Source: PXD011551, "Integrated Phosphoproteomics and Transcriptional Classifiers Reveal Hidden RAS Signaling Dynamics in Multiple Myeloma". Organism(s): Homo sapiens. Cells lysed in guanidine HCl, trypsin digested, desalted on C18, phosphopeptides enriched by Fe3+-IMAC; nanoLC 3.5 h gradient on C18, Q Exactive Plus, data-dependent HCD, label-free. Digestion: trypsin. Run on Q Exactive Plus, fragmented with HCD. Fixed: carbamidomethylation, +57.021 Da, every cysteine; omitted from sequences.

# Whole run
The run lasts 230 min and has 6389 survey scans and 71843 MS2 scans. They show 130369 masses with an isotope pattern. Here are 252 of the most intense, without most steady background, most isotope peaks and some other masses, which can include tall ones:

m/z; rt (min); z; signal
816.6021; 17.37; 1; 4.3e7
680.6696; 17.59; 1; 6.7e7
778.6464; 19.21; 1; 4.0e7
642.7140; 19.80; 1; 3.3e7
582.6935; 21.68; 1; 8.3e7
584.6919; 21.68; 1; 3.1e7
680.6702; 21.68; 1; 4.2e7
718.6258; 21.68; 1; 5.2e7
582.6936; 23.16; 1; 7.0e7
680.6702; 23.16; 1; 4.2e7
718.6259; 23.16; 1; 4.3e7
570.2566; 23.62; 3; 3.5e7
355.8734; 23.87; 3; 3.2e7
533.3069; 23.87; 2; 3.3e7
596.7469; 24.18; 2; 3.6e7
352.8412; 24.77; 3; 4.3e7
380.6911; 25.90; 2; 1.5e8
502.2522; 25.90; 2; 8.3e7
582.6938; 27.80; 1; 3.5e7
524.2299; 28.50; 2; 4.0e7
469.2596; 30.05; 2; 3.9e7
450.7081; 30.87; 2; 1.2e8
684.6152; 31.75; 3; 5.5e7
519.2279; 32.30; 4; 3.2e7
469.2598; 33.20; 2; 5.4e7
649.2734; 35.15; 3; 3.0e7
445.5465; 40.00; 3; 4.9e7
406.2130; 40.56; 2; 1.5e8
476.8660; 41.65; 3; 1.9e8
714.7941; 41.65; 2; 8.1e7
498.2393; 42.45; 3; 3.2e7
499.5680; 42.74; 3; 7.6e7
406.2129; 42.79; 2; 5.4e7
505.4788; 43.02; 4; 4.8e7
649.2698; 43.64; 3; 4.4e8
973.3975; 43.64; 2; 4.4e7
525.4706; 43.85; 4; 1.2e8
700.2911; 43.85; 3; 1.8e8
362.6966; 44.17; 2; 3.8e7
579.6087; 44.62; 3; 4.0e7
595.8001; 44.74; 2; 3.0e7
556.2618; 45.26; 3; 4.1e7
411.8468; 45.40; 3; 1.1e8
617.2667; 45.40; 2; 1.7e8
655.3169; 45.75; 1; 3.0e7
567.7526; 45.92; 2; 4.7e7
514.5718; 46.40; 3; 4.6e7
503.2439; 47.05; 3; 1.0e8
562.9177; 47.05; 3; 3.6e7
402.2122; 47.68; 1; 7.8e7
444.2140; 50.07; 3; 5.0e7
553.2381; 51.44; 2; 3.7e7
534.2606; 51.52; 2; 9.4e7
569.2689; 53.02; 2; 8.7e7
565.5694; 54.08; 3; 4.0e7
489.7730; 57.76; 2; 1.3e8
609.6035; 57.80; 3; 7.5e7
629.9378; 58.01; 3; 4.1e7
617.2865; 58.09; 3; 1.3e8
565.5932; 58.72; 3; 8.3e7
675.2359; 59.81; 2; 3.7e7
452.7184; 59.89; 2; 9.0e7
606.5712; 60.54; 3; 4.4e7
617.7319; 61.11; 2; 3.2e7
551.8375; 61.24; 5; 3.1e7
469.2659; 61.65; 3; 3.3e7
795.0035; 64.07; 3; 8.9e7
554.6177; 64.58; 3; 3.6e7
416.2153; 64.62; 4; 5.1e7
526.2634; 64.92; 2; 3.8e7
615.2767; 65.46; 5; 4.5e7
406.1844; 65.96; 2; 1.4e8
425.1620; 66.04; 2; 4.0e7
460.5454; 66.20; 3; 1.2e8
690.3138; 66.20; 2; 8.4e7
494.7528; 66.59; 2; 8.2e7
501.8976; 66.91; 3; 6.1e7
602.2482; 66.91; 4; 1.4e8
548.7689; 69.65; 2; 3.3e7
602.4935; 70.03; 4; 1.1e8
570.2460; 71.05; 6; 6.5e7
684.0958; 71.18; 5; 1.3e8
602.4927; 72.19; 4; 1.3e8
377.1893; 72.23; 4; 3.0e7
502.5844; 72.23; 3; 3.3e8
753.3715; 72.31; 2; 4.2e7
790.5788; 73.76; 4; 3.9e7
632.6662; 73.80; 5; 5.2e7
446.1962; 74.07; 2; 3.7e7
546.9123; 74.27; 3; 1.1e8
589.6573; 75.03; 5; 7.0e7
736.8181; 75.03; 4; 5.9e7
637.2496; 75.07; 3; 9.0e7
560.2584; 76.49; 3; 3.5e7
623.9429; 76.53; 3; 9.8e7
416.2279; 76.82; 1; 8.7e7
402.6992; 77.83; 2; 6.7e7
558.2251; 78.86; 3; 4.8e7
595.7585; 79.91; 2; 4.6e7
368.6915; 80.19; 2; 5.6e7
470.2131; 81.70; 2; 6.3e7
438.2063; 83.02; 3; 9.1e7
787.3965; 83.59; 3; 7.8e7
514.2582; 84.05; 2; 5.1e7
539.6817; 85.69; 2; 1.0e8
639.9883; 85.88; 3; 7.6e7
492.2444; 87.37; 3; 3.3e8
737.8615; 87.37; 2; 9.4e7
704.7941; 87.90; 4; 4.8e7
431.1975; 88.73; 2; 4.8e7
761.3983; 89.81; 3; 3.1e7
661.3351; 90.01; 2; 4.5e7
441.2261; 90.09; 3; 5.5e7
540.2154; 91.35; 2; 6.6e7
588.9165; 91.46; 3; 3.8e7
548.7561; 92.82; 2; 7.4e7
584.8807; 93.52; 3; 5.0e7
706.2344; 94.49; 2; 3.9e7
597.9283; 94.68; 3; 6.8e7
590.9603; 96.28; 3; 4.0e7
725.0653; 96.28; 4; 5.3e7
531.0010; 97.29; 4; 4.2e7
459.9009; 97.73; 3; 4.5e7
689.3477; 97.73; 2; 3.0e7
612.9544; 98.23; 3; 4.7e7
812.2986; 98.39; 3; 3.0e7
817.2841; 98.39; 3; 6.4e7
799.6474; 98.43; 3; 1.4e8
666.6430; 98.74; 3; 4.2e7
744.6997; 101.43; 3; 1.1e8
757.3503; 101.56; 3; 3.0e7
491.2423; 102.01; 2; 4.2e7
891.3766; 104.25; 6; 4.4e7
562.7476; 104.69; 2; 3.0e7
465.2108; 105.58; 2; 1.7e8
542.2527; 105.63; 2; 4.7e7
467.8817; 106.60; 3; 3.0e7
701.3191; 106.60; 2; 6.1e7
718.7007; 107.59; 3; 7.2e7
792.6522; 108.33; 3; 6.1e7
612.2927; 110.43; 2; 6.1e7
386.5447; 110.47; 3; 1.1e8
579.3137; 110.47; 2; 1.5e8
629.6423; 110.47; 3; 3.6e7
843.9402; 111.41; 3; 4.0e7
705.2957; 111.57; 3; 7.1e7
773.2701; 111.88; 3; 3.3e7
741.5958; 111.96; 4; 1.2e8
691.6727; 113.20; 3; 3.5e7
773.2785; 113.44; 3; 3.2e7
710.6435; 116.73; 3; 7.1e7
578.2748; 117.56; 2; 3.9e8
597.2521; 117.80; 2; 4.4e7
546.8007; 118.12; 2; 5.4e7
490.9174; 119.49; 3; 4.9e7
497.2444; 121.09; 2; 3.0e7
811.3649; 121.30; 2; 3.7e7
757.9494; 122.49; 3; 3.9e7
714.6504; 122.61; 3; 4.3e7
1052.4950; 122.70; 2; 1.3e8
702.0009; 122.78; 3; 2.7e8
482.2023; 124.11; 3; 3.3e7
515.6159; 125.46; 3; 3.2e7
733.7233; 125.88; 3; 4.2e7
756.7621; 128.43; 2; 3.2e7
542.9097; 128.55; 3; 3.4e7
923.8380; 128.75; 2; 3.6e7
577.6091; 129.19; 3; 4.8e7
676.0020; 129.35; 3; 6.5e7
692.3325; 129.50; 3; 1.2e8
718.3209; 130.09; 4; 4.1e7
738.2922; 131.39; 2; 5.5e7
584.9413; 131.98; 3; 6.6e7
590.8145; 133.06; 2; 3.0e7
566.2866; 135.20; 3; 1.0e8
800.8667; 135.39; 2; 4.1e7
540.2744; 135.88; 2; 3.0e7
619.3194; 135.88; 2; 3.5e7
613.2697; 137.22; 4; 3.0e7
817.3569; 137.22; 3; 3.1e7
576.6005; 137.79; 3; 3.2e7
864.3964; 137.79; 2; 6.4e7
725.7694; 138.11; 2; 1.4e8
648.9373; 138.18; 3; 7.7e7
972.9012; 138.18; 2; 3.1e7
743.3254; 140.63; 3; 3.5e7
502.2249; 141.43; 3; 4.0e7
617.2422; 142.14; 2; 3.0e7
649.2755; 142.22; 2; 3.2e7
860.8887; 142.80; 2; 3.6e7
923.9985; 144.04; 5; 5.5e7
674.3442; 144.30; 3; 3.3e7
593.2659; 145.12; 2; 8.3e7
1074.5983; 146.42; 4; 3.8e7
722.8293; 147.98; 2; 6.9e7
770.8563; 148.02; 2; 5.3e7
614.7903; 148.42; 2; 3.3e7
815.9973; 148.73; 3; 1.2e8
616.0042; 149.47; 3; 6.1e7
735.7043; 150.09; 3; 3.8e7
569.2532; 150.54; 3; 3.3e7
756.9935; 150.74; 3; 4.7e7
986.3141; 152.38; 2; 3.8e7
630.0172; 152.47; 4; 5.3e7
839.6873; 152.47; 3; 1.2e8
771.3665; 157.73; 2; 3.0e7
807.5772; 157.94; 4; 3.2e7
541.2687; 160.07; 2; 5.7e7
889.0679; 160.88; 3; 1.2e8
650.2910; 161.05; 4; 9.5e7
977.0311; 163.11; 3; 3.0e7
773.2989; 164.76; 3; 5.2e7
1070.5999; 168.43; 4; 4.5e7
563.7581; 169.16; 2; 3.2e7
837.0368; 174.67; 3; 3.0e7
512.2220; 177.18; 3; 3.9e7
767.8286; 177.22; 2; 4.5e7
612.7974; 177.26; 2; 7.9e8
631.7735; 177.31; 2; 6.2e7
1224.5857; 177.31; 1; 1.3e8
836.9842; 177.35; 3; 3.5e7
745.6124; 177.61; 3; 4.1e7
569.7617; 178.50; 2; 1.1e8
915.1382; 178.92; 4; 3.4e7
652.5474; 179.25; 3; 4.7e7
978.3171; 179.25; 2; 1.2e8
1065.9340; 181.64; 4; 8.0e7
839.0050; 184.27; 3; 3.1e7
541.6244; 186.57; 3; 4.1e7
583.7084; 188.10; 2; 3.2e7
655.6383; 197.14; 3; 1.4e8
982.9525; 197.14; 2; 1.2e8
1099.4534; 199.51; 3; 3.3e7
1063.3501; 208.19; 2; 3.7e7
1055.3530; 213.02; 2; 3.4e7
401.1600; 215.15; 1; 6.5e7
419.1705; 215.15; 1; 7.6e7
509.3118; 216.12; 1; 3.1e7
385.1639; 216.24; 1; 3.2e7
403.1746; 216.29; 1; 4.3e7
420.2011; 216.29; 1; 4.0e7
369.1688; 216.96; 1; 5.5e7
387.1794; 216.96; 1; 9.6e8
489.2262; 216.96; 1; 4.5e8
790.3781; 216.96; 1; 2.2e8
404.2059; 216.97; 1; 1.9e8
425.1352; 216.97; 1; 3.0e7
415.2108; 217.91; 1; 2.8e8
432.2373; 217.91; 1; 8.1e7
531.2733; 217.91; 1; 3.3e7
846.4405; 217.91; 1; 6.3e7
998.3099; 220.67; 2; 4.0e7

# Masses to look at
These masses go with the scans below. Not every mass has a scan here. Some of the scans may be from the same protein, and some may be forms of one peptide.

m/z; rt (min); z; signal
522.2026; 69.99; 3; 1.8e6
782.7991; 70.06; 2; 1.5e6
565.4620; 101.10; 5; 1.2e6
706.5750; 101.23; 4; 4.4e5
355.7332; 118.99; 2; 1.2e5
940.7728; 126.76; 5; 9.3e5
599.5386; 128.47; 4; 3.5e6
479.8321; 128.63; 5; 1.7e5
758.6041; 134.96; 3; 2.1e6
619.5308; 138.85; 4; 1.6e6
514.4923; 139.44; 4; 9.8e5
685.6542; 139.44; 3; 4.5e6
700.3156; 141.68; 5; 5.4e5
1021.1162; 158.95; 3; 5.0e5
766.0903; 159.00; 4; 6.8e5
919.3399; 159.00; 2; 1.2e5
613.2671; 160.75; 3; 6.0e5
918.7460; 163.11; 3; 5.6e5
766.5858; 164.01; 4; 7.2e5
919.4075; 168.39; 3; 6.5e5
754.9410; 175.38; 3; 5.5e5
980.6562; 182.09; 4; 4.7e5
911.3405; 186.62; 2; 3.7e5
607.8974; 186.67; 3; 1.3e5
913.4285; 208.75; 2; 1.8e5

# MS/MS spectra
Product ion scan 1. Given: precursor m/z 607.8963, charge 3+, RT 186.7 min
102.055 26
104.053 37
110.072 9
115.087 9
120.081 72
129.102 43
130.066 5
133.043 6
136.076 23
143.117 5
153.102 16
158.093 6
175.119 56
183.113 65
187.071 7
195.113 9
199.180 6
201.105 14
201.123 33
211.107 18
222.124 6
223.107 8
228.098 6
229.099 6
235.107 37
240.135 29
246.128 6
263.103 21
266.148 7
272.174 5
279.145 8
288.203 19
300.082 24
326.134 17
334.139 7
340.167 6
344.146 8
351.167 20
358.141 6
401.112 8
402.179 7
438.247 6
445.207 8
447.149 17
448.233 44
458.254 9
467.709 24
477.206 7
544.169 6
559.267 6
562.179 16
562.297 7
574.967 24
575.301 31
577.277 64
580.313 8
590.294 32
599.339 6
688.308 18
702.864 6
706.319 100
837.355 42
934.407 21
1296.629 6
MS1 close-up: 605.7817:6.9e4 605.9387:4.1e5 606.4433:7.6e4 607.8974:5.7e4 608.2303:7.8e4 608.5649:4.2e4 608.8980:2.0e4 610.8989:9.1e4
Peak assignments: y5 706.32, Imm-F 120.08, y4 577.28, y1 175.12, y3 448.23, y6 837.36, Imm-M 104.05, internal DF-CO 235.11, a2 201.12, a1 102.06, y7 2+ 467.71, y7 934.41, internal DF 263.10, y2 288.20, b2-H2O 211.11, y5-H2O 688.31, b3-H2O 326.13, internal PM-CO 201.11, b3 344.15, y4-H2O 559.27, internal PM 229.10, y1-NH3 158.09, internal PME 358.14, Imm-C(cam) 133.04
Assignment: EVDFDS(+79.97)DPMEECLR (prob. 99%)

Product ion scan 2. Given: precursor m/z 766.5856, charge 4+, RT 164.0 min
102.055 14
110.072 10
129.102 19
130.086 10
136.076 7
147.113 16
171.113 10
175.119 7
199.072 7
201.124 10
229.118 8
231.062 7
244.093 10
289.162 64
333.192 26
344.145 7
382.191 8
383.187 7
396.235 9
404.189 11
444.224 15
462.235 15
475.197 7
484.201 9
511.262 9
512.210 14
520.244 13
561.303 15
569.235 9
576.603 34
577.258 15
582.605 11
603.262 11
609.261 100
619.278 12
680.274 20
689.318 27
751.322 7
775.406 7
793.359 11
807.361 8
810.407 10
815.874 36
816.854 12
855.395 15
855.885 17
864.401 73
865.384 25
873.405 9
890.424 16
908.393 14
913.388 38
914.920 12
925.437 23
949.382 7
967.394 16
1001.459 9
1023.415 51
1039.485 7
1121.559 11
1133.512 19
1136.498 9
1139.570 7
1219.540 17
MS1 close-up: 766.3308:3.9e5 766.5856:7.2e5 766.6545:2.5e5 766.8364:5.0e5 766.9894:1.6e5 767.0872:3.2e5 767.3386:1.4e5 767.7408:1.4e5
Peak assignments: y18 3+ 609.26, y18-H3PO4 2+ 864.40, y3 289.16, b9 1023.42, y18 2+ 913.39, y17-H3PO4 2+ 815.87, y7 689.32, b9-H3PO4 925.44, b6 680.27, b11-H2O 1219.54, Imm-E 102.06, b9 2+ 512.21, b8 908.39, y19-H3PO4 2+ 914.92, b11 2+ 619.28, b7 793.36, y4 404.19, internal LD-CO 201.12, b8-H3PO4 810.41, b5-H3PO4 511.26, b10 1136.50, b4-H3PO4 396.24, internal LD 229.12, y1 175.12, internal DD 231.06, internal LDD 344.15, b11-H3PO4 1139.57
Assignment: ARS(+79.97)VDALDDLTPPS(+79.97)TAESGSRSPTSN(+0.98)GGR as its M+1 isotope (prob. 90%)

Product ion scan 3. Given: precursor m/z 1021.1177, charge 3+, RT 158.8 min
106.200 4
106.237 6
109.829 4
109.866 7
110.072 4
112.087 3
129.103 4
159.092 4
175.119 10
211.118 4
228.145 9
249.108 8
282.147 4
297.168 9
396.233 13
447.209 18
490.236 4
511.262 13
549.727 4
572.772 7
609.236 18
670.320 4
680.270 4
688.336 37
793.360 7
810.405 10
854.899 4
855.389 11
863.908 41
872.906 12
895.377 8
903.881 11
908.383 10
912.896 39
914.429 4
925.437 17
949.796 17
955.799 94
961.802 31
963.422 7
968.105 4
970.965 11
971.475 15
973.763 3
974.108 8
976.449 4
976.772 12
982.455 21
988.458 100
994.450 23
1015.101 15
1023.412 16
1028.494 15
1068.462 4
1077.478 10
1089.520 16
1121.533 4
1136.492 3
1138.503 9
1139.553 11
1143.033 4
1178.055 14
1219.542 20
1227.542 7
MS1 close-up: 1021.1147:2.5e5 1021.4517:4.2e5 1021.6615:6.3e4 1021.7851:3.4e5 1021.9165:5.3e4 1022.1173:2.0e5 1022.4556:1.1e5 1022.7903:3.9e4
Peak assignments: prec-H3PO4 3+ 988.46, y18-H3PO4 2+ 863.91, y18 2+ 912.90, y7 688.34, b11-H2O 1219.54, b5 609.24, b9-H3PO4 925.44, b9 1023.41, y20-H3PO4 2+ isotope 971.48, y21-H3PO4 2+ 1028.49, prec-H2O 3+ 1015.10, y24-H3PO4 2+ 1178.06, b4-H3PO4 396.23, b5-H3PO4 511.26, b11-H3PO4 1139.55, y20-H3PO4 2+ 970.97, y18-H2O 2+ 903.88, b8-H3PO4 810.41, y1 175.12, y21 2+ 1077.48, b8 908.38, b2 228.15, b22-H3PO4 2+ 1138.50, b3-H3PO4 297.17, b7 793.36, y19 2+ 963.42, y12-H3PO4 2+ 572.77, y5 490.24, b2-NH3 211.12, b6 680.27, y7-H2O 670.32, y19-H3PO4 2+ 914.43, y21-H2O 2+ 1068.46, b10 1136.49, Imm-R-NH3 112.09
Assignment: ARS(+79.97)VDALDDLTPPSTAESGSRS(+79.97)PTSNGGR (prob. 95%)

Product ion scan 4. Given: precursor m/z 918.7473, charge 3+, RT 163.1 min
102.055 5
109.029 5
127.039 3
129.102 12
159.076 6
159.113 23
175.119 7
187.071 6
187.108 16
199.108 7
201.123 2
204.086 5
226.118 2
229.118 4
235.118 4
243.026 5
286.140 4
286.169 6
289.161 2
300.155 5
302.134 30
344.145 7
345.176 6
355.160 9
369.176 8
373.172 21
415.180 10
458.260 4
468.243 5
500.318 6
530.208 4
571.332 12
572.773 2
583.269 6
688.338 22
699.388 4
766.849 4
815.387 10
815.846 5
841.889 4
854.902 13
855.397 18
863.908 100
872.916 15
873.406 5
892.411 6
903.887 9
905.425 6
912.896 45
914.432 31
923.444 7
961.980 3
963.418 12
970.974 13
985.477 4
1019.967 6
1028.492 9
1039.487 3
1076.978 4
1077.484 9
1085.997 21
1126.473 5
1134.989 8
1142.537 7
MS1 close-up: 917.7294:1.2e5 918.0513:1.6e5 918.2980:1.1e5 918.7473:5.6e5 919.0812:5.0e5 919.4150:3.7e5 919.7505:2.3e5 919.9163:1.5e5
Against scan 3, this peptide measures about 307.11 Da lighter. The peaks in common include that scan's y1, y7, y18 2+, y19 2+ and y21 2+.
Peak assignments: y18-H3PO4 2+ 863.91, y18 2+ 912.90, y19-H3PO4 2+ 914.43, b3 302.13, a2 159.11, y7 688.34, b4 373.17, y22-H3PO4 2+ 1086.00, b2 187.11, y20-H3PO4 2+ 970.97, y19 2+ 963.42, y17-H3PO4 2+ 815.39, internal DALD 415.18, y21 2+ 1077.48, y21-H3PO4 2+ 1028.49, y18-H2O 2+ 903.89, b4-H2O 355.16, y22 2+ 1134.99, internal LDD 344.15, y1 175.12, internal TP 199.11, y23-H3PO4 2+ 1142.54, a4 345.18, internal DA 187.07, y20 2+ 1019.97, b6-H2O 583.27, internal DA-CO 159.08, Imm-E 102.06, internal DAL 300.16, y16 2+ 815.85, y22-NH3 2+ 1126.47, b5-H2O 468.24, internal LD 229.12, internal VDA 286.14, y16-H3PO4 2+ 766.85, internal LD-CO 201.12, y12-H3PO4 2+ 572.77, y3 289.16
Assignment: SVDALDDLTPPSTAESGSRS(+79.97)PTSNGGR (prob. 65%); SVDALDDLTPPSTAES(+79.97)GSRSPTSNGGR (prob. 15%); SVDALDDLTPPSTAESGS(+79.97)RSPTSNGGR (prob. 15%)
Positional isomers that this scan does not fully resolve.

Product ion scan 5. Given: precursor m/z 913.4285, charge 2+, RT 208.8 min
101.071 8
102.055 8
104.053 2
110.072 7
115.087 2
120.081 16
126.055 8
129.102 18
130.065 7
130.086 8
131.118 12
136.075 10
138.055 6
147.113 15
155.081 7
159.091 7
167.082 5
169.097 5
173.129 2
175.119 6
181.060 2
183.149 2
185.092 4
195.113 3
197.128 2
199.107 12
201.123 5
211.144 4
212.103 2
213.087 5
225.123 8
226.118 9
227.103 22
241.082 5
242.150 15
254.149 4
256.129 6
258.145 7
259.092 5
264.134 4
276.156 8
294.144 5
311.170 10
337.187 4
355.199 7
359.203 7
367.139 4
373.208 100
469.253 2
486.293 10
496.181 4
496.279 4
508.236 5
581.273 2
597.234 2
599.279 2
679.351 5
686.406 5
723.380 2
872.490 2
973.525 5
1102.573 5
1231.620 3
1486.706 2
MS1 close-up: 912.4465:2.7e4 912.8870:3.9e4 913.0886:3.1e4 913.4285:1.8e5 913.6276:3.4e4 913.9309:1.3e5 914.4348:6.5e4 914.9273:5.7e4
Peak assignments: y3 373.21, internal PE 227.10, y1-H2O 129.10, y1 147.11, b2 242.15, internal PE-CO 199.11, b3-H3PO4 311.17, y4 486.29, y2 276.16, b2-NH3 225.12, Imm-E 102.06, Imm-Q 101.07, y1-NH3 130.09, y2-H2O 258.15, Imm-W 159.09, y3-H2O 355.20, y6 686.41, internal SL 201.12, internal EE-H2O 241.08, y9 1102.57, internal EE 259.09, internal IP 211.14, y10 1231.62, internal SL-CO 173.13, internal IP-CO 183.15, y7 872.49
Assignment: LQS(+79.97)WEETWSLIPEK (prob. 99%)

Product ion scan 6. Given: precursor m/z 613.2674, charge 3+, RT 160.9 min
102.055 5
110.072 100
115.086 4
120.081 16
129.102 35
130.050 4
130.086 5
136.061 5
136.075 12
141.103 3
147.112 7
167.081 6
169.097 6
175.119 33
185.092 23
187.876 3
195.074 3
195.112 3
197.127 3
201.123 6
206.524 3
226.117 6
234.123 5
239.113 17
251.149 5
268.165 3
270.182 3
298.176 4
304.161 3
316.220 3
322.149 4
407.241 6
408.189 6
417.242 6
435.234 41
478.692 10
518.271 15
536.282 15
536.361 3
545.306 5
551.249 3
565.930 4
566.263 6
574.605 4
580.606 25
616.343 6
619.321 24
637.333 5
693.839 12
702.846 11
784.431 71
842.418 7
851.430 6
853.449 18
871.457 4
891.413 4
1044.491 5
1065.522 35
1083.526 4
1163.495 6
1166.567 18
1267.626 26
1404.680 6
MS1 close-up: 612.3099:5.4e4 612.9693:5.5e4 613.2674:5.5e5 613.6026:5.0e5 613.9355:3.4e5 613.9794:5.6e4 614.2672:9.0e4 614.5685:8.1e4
Peak assignments: Imm-H 110.07, y7 784.43, y10-H3PO4 1065.52, y1 175.12, prec-H3PO4 3+ 580.61, y8-H3PO4 853.45, internal HT 239.11, b9-H3PO4 2+ 478.69, y3 417.24, internal PA 169.10, y5 616.34, y10 1163.50, Imm-E 102.06, y4 545.31, internal LH 251.15, a2 115.09, y2 304.16, internal PA-CO 141.10
Assignment: AALHTT(+79.97)PDS(+79.97)PAAQLER (prob. 70%); AALHT(+79.97)TPDS(+79.97)PAAQLER (prob. 25%)
Positional isomers that this scan does not fully resolve.

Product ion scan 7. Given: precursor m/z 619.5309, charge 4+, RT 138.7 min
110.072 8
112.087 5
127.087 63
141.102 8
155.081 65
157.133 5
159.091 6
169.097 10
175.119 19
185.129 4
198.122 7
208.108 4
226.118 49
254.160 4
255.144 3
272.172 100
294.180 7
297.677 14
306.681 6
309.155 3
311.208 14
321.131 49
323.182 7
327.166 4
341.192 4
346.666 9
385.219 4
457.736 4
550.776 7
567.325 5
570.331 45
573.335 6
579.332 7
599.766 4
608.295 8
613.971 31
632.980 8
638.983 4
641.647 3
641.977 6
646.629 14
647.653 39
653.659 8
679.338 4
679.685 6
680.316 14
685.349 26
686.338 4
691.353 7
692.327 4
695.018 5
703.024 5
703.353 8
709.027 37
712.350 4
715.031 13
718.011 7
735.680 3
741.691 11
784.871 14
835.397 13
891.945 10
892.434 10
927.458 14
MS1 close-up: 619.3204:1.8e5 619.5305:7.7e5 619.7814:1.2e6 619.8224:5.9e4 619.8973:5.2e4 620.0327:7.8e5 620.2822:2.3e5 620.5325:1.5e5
Peak assignments: y2 272.17, b2 155.08, a2 127.09, b3 226.12, y1 175.12, y5-H3PO4 2+ 297.68, internal PA 169.10, y5 2+ 346.67, internal PA-CO 141.10, Imm-H 110.07, a3 198.12, Imm-W 159.09, Imm-R-NH3 112.09, internal AL-CO 157.13, y2-H2O 254.16, internal AL 185.13, b3-H2O 208.11, internal IRD 385.22, y5 692.33, y3-H3PO4 341.19, y10-H3PO4 2+ 599.77, y2-NH3 255.14
Assignment: GPALTPIRDEEWGGHS(+79.97)PRS(+79.97)PR (prob. 65%); GPALT(+79.97)PIRDEEWGGHSPRS(+79.97)PR (prob. 20%)
Positional isomers that this scan does not fully resolve.

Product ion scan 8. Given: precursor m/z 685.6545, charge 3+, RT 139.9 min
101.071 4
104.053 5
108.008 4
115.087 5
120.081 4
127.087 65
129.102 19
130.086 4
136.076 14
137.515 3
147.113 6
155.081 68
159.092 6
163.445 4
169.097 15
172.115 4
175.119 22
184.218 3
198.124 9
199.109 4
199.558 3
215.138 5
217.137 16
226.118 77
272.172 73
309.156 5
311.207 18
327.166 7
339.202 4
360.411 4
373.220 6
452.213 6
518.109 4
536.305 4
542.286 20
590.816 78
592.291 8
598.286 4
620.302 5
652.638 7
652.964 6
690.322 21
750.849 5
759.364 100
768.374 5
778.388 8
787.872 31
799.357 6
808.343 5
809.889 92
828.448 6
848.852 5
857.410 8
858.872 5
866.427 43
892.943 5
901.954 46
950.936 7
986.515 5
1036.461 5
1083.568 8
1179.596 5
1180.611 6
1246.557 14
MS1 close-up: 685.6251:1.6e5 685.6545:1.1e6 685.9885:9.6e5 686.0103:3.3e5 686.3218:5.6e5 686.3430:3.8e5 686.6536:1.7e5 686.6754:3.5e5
Peak assignments: y13-H3PO4 2+ 759.36, y14-H3PO4 2+ 809.89, b3 226.12, y2 272.17, b2 155.08, a2 127.09, y16-H3PO4 2+ 901.95, y15-H3PO4 2+ 866.43, y1 175.12, a4 311.21, internal PA 169.10, a3 198.12, y6-H3PO4 592.29, y16 2+ 950.94, Imm-W 159.09, y9-H3PO4 1036.46, y14 2+ 858.87, internal LT 215.14, b11 1179.60, b4 339.20, internal TP 199.11
Assignment: GPALTPIRDEEWGGHS(+79.97)PR (prob. 99%)

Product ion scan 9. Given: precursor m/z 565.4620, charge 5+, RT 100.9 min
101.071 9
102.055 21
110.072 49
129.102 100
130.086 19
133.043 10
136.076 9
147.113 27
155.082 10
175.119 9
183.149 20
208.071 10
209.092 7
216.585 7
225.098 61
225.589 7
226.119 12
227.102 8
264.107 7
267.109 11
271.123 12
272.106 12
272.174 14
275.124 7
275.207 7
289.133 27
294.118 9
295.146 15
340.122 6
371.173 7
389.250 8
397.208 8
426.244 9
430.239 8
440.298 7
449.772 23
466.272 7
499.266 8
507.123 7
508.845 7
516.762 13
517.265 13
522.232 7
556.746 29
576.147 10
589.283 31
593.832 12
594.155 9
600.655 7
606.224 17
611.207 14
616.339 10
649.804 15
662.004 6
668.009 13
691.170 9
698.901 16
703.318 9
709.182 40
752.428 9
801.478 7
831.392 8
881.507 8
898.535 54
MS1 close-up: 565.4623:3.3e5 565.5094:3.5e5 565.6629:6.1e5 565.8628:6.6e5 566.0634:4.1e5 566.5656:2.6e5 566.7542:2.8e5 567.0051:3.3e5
Peak assignments: y1-H2O 129.10, b2 225.10, y8 898.54, Imm-H 110.07, b6 709.18, y1 147.11, internal CK 289.13, y8 2+ 449.77, Imm-E 102.06, y1-NH3 130.09, y12 2+ 698.90, b6-H3PO4 611.21, y17 3+ 668.01, y10 2+ 593.83, internal HE 267.11, internal PG 155.08, b5-H2O 576.15, Imm-C(cam) 133.04, b5 594.16, b6-H2O 691.17, b3-H3PO4 294.12, internal PICK 499.27, y3 389.25, internal EP 227.10, internal PGLE 397.21, y8-NH3 881.51, internal PIC 371.17, b4 507.12, y2 275.21, y15 3+ 600.66, internal HH 275.12, y7 801.48, b13 3+ 508.85, y12 3+ 466.27, internal EP-H2O 209.09, internal SDH 340.12
Assignment: SHS(+79.97)DSDLSDHHEPICKPGLELNKK (prob. 95%)

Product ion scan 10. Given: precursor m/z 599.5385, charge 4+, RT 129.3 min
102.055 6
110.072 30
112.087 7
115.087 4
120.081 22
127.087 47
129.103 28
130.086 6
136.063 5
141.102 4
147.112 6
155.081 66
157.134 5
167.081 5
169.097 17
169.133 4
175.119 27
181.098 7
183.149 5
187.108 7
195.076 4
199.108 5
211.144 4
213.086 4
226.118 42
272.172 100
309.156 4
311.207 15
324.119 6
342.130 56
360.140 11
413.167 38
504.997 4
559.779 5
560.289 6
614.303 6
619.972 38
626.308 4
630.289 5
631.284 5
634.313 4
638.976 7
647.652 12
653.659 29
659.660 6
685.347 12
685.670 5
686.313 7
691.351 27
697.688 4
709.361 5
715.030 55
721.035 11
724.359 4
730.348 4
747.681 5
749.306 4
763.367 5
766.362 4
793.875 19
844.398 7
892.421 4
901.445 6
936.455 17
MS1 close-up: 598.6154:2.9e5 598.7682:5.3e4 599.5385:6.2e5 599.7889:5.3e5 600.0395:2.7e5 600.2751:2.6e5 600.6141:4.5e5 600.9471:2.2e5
Against scan 8, the neutral mass is about 340.18 Da heavier. Shared peaks include scan 8's b2, b3, y1 and y2.
Peak assignments: y2 272.17, b2 155.08, a2 127.09, b3 226.12, Imm-H 110.07, y1 175.12, Imm-R-NH3 112.09, y17 3+ 686.31, Imm-E 102.06, y10-H3PO4 2+ 559.78, b17-NH3 2+ 892.42
Assignment: GPALTPIRDEEWGGHSPRS(+79.97)PR (prob. 60%); GPALT(+79.97)PIRDEEWGGHSPRSPR (prob. 15%); GPALTPIRDEEWGGHS(+79.97)PRSPR (prob. 15%)
Positional isomers that this scan does not fully resolve.

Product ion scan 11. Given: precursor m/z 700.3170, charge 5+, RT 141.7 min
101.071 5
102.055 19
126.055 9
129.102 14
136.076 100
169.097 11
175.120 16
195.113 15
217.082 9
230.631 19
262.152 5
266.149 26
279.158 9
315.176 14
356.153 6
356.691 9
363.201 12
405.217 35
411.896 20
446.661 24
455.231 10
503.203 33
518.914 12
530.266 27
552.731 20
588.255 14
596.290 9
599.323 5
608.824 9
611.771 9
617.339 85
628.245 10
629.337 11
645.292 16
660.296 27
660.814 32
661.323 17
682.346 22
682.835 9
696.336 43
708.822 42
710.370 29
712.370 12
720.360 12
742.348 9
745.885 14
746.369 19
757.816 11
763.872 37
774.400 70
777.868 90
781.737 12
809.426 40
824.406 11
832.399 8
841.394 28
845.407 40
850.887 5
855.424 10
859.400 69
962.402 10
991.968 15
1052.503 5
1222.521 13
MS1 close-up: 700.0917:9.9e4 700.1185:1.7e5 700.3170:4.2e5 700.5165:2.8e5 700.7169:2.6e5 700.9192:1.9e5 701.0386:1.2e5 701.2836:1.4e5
Peak assignments: Imm-Y 136.08, b12 2+ 777.87, b13 2+ 859.40, b11 2+ 696.34, y13-H3PO4 2+ 708.82, b10 2+ 660.81, y16-H3PO4 2+ 841.39, y12-H3PO4 2+ 660.30, y5-H3PO4 530.27, internal PPA 266.15, Imm-E 102.06, y6-H3PO4 645.29, y1 175.12, b16 2+ 991.97, internal PP 195.11, y3-H3PO4 315.18, y11-H3PO4 1222.52, internal PPAP 363.20, b12 3+ 518.91, internal PA 169.10, y13 2+ 757.82, y9-H3PO4 962.40, internal PPPY 455.23, y5 628.25, y11-H3PO4 2+ 611.77, b9 2+ 596.29, internal SE 217.08, b13-NH3 2+ 850.89, b27 3+ 1052.50, Imm-Q 101.07
Assignment: RRPHKEEEEEAYYPPAPPPYSETDSQAS(+79.97)R as its M+1 isotope (prob. 55%); RRPHKEEEEEAYYPPAPPPYSETDS(+79.97)QASR as its M+1 isotope (prob. 45%)
Positional isomers that this scan does not fully resolve.

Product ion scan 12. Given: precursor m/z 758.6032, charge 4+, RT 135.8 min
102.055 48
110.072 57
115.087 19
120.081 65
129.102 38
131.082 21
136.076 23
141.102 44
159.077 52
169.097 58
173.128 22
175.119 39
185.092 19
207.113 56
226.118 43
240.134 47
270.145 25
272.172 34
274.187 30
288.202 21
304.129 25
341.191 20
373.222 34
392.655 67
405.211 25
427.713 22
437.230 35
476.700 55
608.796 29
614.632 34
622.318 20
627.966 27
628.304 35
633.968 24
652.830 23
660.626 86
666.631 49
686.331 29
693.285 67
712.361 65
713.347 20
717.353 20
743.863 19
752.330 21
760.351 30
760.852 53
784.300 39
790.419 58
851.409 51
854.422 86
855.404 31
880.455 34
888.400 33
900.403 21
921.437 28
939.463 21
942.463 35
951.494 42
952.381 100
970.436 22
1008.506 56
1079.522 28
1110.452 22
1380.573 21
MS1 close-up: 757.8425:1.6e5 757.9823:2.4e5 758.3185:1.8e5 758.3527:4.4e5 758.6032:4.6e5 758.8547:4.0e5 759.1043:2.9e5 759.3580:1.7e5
Peak assignments: y8 952.38, y8-H3PO4 854.42, y6 2+ 392.66, b6 712.36, b10 1008.51, y8 2+ 476.70, Imm-E 102.06, internal PAA 240.13, internal AGP 226.12, b9 951.49, y1 175.12, y6 784.30, y3 373.22, b8 880.46, y8-CH4SO 888.40, b12-NH3 2+ 608.80, y6-H3PO4 686.33, b22-H2O 2+ 1079.52, b7 2+ 405.21, b13 2+ 652.83, y8-H3PO4 2+ 427.71, y10 1110.45, a2 173.13, b14 2+ 717.35
Assignment: ISREPEPAAGPQAEESATVSAPAPM(+15.99)S(+79.97)PTR as its M+1 isotope (prob. 90%)

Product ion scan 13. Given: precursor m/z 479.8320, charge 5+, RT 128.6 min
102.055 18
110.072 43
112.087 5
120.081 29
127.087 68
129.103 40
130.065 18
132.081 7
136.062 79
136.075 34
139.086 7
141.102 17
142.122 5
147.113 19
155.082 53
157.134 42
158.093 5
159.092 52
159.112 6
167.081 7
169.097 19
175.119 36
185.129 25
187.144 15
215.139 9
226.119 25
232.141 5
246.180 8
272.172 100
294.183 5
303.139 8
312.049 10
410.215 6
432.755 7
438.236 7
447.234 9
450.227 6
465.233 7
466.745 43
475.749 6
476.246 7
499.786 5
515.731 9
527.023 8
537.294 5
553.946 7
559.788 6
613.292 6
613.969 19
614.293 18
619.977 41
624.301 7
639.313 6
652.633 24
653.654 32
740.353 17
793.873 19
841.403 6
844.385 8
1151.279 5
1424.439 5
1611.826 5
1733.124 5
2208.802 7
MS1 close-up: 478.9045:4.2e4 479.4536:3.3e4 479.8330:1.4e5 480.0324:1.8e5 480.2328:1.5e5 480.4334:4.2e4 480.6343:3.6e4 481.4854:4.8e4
Compared with scan 8, the neutral mass is about 340.18 Da heavier. Recurring here: that scan's b2, b3, y1 and y2.
Peak assignments: y2 272.17, a2 127.09, b2 155.08, Imm-W 159.09, y9-H3PO4 2+ 466.75, Imm-H 110.07, internal AL-CO 157.13, y1 175.12, b3 226.12, internal AL 185.13, y16 3+ 652.63, internal PA 169.10, Imm-E 102.06, b14 2+ 740.35, internal PA-CO 141.10, internal LT-CO 187.14, y9 2+ 515.73, internal LT 215.14, y8-H3PO4 2+ 438.24, y11-H3PO4 2+ 624.30, y10-H3PO4 2+ 559.79, Imm-R-NH3 112.09, b6 537.29, y1-NH3 158.09
Assignment: GPALTPIRDEEWGGHSPRS(+79.97)PR (prob. 80%); GPALTPIRDEEWGGHS(+79.97)PRSPR (prob. 20%)
Positional isomers that this scan does not fully resolve.

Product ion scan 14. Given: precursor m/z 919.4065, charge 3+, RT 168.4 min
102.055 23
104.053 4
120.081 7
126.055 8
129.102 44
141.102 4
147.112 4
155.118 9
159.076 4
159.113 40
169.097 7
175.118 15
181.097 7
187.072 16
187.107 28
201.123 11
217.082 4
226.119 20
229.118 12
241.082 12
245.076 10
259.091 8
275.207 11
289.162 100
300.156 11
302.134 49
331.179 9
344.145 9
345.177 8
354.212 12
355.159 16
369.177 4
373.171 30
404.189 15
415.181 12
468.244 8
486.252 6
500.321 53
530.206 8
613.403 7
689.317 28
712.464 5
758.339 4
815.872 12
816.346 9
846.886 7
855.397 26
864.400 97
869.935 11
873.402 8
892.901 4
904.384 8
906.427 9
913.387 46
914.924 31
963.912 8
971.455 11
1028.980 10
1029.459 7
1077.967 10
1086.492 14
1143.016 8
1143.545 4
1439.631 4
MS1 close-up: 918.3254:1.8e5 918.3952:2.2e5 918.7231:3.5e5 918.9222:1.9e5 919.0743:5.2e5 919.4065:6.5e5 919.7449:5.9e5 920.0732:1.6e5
Peak assignments: y3 289.16, y18-H3PO4 2+ 864.40, b3 302.13, y18 2+ 913.39, a2 159.11, y19-H3PO4 2+ 914.92, b4 373.17, b2 187.11, y7 689.32, Imm-E 102.06, internal DA 187.07, b4-H2O 355.16, y1 175.12, y4 404.19, y22-H3PO4 2+ 1086.49, internal LD 229.12, internal DALD 415.18, y17-H3PO4 2+ 815.87, internal LD-CO 201.12, internal DAL 300.16, y21-H3PO4 2+ 1028.98, y21 2+ 1077.97, internal LDD 344.15, y19 2+ 963.91, y18-H2O 2+ 904.38, a4 345.18, b5-H2O 468.24, b2-H2O 169.10, b5 486.25, y8-H3PO4 758.34, internal DA-CO 159.08, internal ES 217.08
Assignment: SVDALDDLTPPSTAESGSRS(+79.97)PTSN(+0.98)GGR as its M+1 isotope (prob. 80%); something else (prob. 20%)

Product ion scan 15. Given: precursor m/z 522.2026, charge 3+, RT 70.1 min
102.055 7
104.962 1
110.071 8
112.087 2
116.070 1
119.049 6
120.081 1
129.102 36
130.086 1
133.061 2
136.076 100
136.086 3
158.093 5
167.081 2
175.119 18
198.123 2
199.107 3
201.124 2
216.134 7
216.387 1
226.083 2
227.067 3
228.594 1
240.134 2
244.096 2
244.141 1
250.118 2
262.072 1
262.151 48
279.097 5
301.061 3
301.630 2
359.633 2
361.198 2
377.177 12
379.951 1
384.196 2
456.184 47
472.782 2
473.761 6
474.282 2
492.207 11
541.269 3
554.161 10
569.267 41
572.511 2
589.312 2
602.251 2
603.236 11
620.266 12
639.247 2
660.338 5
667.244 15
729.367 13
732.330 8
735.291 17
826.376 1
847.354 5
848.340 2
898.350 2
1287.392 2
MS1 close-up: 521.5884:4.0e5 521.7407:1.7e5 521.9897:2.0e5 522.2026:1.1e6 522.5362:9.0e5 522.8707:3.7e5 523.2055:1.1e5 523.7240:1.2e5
Peak assignments: Imm-Y 136.08, y2 262.15, b4-H3PO4 456.18, b5-H3PO4 569.27, y1 175.12, y6 735.29, b5 667.24, y5 620.27, y3 377.18, y4 492.21, y5-NH3 603.24, b4 554.16, b6-H3PO4 732.33, b7-H3PO4 847.35, internal YD 279.10, y1-NH3 158.09, Imm-R-NH3 112.09, y7 898.35, a5 639.25, y5-H2O 602.25, y5-H2O 2+ 301.63, y6-NH3 2+ 359.63, b4-H3PO4 2+ 228.59, y2-H2O 244.14
Assignment: S(+79.97)RDDLYDQDDSR (prob. 99%)

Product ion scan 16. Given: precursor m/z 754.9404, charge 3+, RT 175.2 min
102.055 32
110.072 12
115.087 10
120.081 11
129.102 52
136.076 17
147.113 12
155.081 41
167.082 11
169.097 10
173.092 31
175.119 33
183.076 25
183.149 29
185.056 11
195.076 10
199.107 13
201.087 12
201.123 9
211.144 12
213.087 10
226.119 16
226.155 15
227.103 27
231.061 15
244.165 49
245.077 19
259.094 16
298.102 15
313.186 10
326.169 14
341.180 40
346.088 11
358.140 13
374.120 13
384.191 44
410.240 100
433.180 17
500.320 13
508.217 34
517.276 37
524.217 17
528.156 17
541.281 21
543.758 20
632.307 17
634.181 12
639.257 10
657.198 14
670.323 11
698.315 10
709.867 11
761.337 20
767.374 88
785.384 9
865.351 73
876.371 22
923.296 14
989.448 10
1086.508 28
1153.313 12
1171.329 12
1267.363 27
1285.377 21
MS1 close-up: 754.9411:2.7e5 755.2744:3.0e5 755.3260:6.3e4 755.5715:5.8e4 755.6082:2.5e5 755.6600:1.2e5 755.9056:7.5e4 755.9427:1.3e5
Peak assignments: no assignments
Assignment: unidentified

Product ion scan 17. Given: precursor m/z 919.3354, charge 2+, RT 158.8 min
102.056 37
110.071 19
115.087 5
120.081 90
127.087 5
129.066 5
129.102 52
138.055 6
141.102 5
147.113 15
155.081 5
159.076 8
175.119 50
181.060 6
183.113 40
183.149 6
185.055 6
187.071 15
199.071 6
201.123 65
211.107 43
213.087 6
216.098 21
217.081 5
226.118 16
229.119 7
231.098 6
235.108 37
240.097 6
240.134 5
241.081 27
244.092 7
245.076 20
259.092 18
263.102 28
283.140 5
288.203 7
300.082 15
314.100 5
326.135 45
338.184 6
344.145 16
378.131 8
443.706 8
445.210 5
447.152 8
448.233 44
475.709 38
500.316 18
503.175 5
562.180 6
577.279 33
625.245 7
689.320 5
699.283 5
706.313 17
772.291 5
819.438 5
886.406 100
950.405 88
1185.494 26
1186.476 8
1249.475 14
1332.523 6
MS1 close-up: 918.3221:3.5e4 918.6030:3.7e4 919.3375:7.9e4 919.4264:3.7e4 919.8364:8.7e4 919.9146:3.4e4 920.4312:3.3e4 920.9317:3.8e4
Relative to scan 1, this peptide measures about 15.99 Da heavier. The peaks in common include that scan's b3, y1, y2, y3, y4 and y5. Moved by the same mass, divided by the ion's charge: that scan's y7 to 950.41, y7 2+ to 475.71.
Peak assignments: y7-CH4SO 886.41, Imm-F 120.08, y7 950.41, a2 201.12, y1 175.12, b3-H2O 326.14, y3 448.23, b2-H2O 211.11, y7 2+ 475.71, internal DF-CO 235.11, a1 102.06, y4 577.28, internal DF 263.10, internal EE-H2O 241.08, internal EE 259.09, y5 706.31, b3 344.15, y10-H3PO4 1249.48, y7-CH4SO 2+ 443.71, internal DFD 378.13, b2 229.12, y2 288.20, y10-H3PO4 2+ 625.25, internal EE-CO 231.10, internal DP 213.09
Assignment: EVDFDS(+79.97)DPM(+15.99)EECLR (prob. 99%)

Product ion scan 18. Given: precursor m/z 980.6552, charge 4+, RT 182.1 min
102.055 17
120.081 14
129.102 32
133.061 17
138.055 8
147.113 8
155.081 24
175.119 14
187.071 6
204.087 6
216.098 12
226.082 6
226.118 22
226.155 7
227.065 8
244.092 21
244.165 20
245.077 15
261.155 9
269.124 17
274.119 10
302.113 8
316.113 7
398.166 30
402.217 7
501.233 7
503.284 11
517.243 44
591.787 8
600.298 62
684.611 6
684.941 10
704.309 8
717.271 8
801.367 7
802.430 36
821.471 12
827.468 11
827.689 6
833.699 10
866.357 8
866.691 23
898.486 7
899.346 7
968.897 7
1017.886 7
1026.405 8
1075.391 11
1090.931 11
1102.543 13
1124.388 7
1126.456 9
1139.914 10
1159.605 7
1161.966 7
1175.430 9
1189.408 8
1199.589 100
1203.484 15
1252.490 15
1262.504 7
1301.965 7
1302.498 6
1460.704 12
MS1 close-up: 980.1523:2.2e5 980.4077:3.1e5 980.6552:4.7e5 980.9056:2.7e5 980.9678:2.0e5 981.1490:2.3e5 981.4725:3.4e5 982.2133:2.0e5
Peak assignments: y12 1199.59, y12 2+ 600.30, b4 517.24, y8 802.43, y1-H2O 129.10, internal PGNE 398.17, internal PG 155.08, internal NE 244.09, y2 244.17, Imm-E 102.06, internal PGN 269.12, internal ED 245.08, Imm-F 120.08, y11 1102.54, internal NE-CO 216.10, y5 503.28, b19-H3PO4 2+ 1139.91, internal LC 274.12, internal ED-H2O 227.07, b12 2+ 704.31, y1 147.11, y12-NH3 2+ 591.79, b3 402.22, b18 2+ 1124.39, b22-NH3 2+ 1301.97, internal DEA 316.11, y2-H2O 226.16, b7-NH3 801.37, b17-H3PO4 2+ 1017.89, internal NE-H2O 226.08, internal DA 187.07
Assignment: KLCDPFGSCDARFS(+79.97)DS(+79.97)EDEAATVPGNEPTTASTPK as its M+2 isotope (prob. 55%); KLCDPFGS(+79.97)CDARFS(+79.97)DSEDEAATVPGNEPTTASTPK as its M+2 isotope (prob. 20%); KLCDPFGS(+79.97)CDARFSDS(+79.97)EDEAATVPGNEPTTASTPK as its M+2 isotope (prob. 15%)
Positional isomers that this scan does not fully resolve.

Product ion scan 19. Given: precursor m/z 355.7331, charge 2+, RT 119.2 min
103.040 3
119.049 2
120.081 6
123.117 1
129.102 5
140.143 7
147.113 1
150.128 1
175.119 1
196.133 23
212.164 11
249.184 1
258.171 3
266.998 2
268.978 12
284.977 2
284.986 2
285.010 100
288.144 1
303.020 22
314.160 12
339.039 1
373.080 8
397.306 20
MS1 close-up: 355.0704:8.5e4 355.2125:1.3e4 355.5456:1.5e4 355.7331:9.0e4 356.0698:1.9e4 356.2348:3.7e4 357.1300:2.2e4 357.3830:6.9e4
Peak assignments: no assignments
Assignment: not identified

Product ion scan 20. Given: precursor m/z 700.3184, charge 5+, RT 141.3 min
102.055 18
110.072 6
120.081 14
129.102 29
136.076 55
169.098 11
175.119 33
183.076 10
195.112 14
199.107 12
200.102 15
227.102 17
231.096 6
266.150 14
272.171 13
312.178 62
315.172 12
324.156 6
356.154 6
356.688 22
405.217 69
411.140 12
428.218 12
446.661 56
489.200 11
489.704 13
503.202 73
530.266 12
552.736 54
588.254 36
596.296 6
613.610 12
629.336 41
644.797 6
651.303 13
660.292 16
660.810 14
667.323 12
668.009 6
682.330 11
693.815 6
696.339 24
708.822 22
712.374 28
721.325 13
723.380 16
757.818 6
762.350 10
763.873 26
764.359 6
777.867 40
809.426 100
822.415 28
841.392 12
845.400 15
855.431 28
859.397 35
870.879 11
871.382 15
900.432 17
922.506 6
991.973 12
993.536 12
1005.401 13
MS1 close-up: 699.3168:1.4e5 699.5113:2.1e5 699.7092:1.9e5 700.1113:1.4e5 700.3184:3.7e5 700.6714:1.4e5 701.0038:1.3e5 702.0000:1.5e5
Peak assignments: Imm-Y 136.08, b12 2+ 777.87, b13 2+ 859.40, y1 175.12, b11 2+ 696.34, y13-H3PO4 2+ 708.82, Imm-E 102.06, y12-H3PO4 2+ 660.29, b10 2+ 660.81, internal PPA 266.15, b16 2+ 991.97, y16-H3PO4 2+ 841.39, y3-H3PO4 315.17, y5-H3PO4 530.27, b9 2+ 596.30, Imm-H 110.07, y13 2+ 757.82
Assignment: RRPHKEEEEEAYYPPAPPPYSETDSQAS(+79.97)R as its M+1 isotope (prob. 30%); RRPHKEEEEEAYYPPAPPPYSETDS(+79.97)QASR as its M+1 isotope (prob. 20%); RRPHKEEEEEAYYPPAPPPY(+79.97)SETDSQASR as its M+1 isotope (prob. 20%); RRPHKEEEEEAYYPPAPPPYS(+79.97)ETDSQASR as its M+1 isotope (prob. 20%)
Positional isomers that this scan does not fully resolve.

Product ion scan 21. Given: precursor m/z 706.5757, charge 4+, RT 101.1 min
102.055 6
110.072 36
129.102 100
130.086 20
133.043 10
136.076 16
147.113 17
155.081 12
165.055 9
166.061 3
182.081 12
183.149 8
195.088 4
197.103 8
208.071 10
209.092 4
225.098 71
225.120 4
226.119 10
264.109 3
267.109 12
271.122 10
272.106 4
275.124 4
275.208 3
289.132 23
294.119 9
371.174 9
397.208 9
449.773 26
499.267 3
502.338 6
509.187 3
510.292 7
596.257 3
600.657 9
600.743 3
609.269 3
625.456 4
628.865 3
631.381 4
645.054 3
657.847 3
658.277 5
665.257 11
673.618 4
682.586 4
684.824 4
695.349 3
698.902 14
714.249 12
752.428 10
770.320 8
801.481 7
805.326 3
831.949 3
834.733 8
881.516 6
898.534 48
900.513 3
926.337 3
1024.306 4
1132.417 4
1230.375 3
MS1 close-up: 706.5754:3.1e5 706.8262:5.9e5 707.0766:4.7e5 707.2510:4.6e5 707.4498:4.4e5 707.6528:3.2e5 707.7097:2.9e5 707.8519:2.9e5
Peak assignments: y1-H2O 129.10, b2 225.10, y8 898.53, Imm-H 110.07, y8 2+ 449.77, internal CK 289.13, y1-NH3 130.09, y1 147.11, y12 2+ 698.90, b12 2+ 714.25, internal PG 155.08, internal HE 267.11, b12-H3PO4 2+ 665.26, Imm-C(cam) 133.04, b3-H3PO4 294.12, internal PIC 371.17, internal PGLE 397.21, y15 3+ 600.66, b14-H3PO4 2+ 770.32, a2 197.10, y7 801.48, internal PGLEL 510.29, Imm-E 102.06, y8-NH3 881.52, y4 502.34, y5 631.38, internal HH 275.12, y2 275.21, y14 2+ 831.95, b9-H3PO4 926.34, internal PICK 499.27, b11-H3PO4 2+ 600.74
Assignment: SHS(+79.97)DSDLSDHHEPICKPGLELNKK (prob. 45%); SHSDSDLS(+79.97)DHHEPICKPGLELNKK (prob. 30%); SHSDS(+79.97)DLSDHHEPICKPGLELNKK (prob. 20%)
Positional isomers that this scan does not fully resolve.

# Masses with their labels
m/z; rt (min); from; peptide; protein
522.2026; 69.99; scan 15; S(+79.97)RDDLYDQDDSR; LSR
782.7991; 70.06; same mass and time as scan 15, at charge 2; S(+79.97)RDDLYDQDDSR; LSR
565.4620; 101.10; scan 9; SHS(+79.97)DSDLSDHHEPICKPGLELNKK; SSH2
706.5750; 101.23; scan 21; SHS(+79.97)DSDLSDHHEPICKPGLELNKK (site uncertain); SSH2
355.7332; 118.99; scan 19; unknown; -
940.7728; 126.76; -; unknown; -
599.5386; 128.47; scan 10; GPALTPIRDEEWGGHSPRS(+79.97)PR (site uncertain); LSR
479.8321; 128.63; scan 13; GPALTPIRDEEWGGHSPRS(+79.97)PR (site uncertain); LSR
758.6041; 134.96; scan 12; ISREPEPAAGPQAEESATVSAPAPM(+15.99)S(+79.97)PTR as its M+1 isotope; SCNM1
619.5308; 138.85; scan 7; GPALTPIRDEEWGGHS(+79.97)PRS(+79.97)PR (site uncertain); LSR
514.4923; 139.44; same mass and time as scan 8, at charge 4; GPALTPIRDEEWGGHS(+79.97)PR; LSR
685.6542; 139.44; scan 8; GPALTPIRDEEWGGHS(+79.97)PR; LSR
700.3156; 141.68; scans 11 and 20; RRPHKEEEEEAYYPPAPPPYSETDSQAS(+79.97)R as its M+1 isotope (site uncertain); LSR
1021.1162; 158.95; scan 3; ARS(+79.97)VDALDDLTPPSTAESGSRS(+79.97)PTSNGGR; LSR
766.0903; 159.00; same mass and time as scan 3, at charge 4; ARS(+79.97)VDALDDLTPPSTAESGSRS(+79.97)PTSNGGR; LSR
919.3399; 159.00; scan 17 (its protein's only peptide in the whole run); EVDFDS(+79.97)DPM(+15.99)EECLR; REXO1 (rests on one peptide)
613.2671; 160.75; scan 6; AALHTT(+79.97)PDS(+79.97)PAAQLER (site uncertain); ZNF316
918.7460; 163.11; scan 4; SVDALDDLTPPSTAESGSRS(+79.97)PTSNGGR (site uncertain); LSR
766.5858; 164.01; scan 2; ARS(+79.97)VDALDDLTPPS(+79.97)TAESGSRSPTSN(+0.98)GGR as its M+1 isotope; LSR
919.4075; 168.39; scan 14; SVDALDDLTPPSTAESGSRS(+79.97)PTSN(+0.98)GGR as its M+1 isotope (uncertain); LSR, if the peptide is right
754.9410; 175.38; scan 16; unknown; -
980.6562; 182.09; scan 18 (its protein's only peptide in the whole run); KLCDPFGSCDARFS(+79.97)DS(+79.97)EDEAATVPGNEPTTASTPK as its M+2 isotope (site uncertain); REXO1 (rests on one peptide)
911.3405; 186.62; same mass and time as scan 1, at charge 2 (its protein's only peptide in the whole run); EVDFDS(+79.97)DPMEECLR; REXO1 (rests on one peptide)
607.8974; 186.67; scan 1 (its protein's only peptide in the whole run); EVDFDS(+79.97)DPMEECLR; REXO1 (rests on one peptide)
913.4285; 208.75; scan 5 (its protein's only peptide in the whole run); LQS(+79.97)WEETWSLIPEK; PLEKHH3 (rests on one peptide)

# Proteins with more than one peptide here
- Scans 1, 17 and 18: 2 peptides of RNA exonuclease 1 homolog (REXO1, Q8N1G1). These scans cover residues 274-308 and 605-618 of its 1221 residues.
- Scans 2, 3, 4, 7, 8, 10, 11, 13, 15 and 20: 6 peptides of Lipolysis-stimulated lipoprotein receptor (LSR, Q86X29). These scans cover residues 449-469, 491-519, 530-541 and 604-632 of its 649 residues. Scan 14 may belong here too.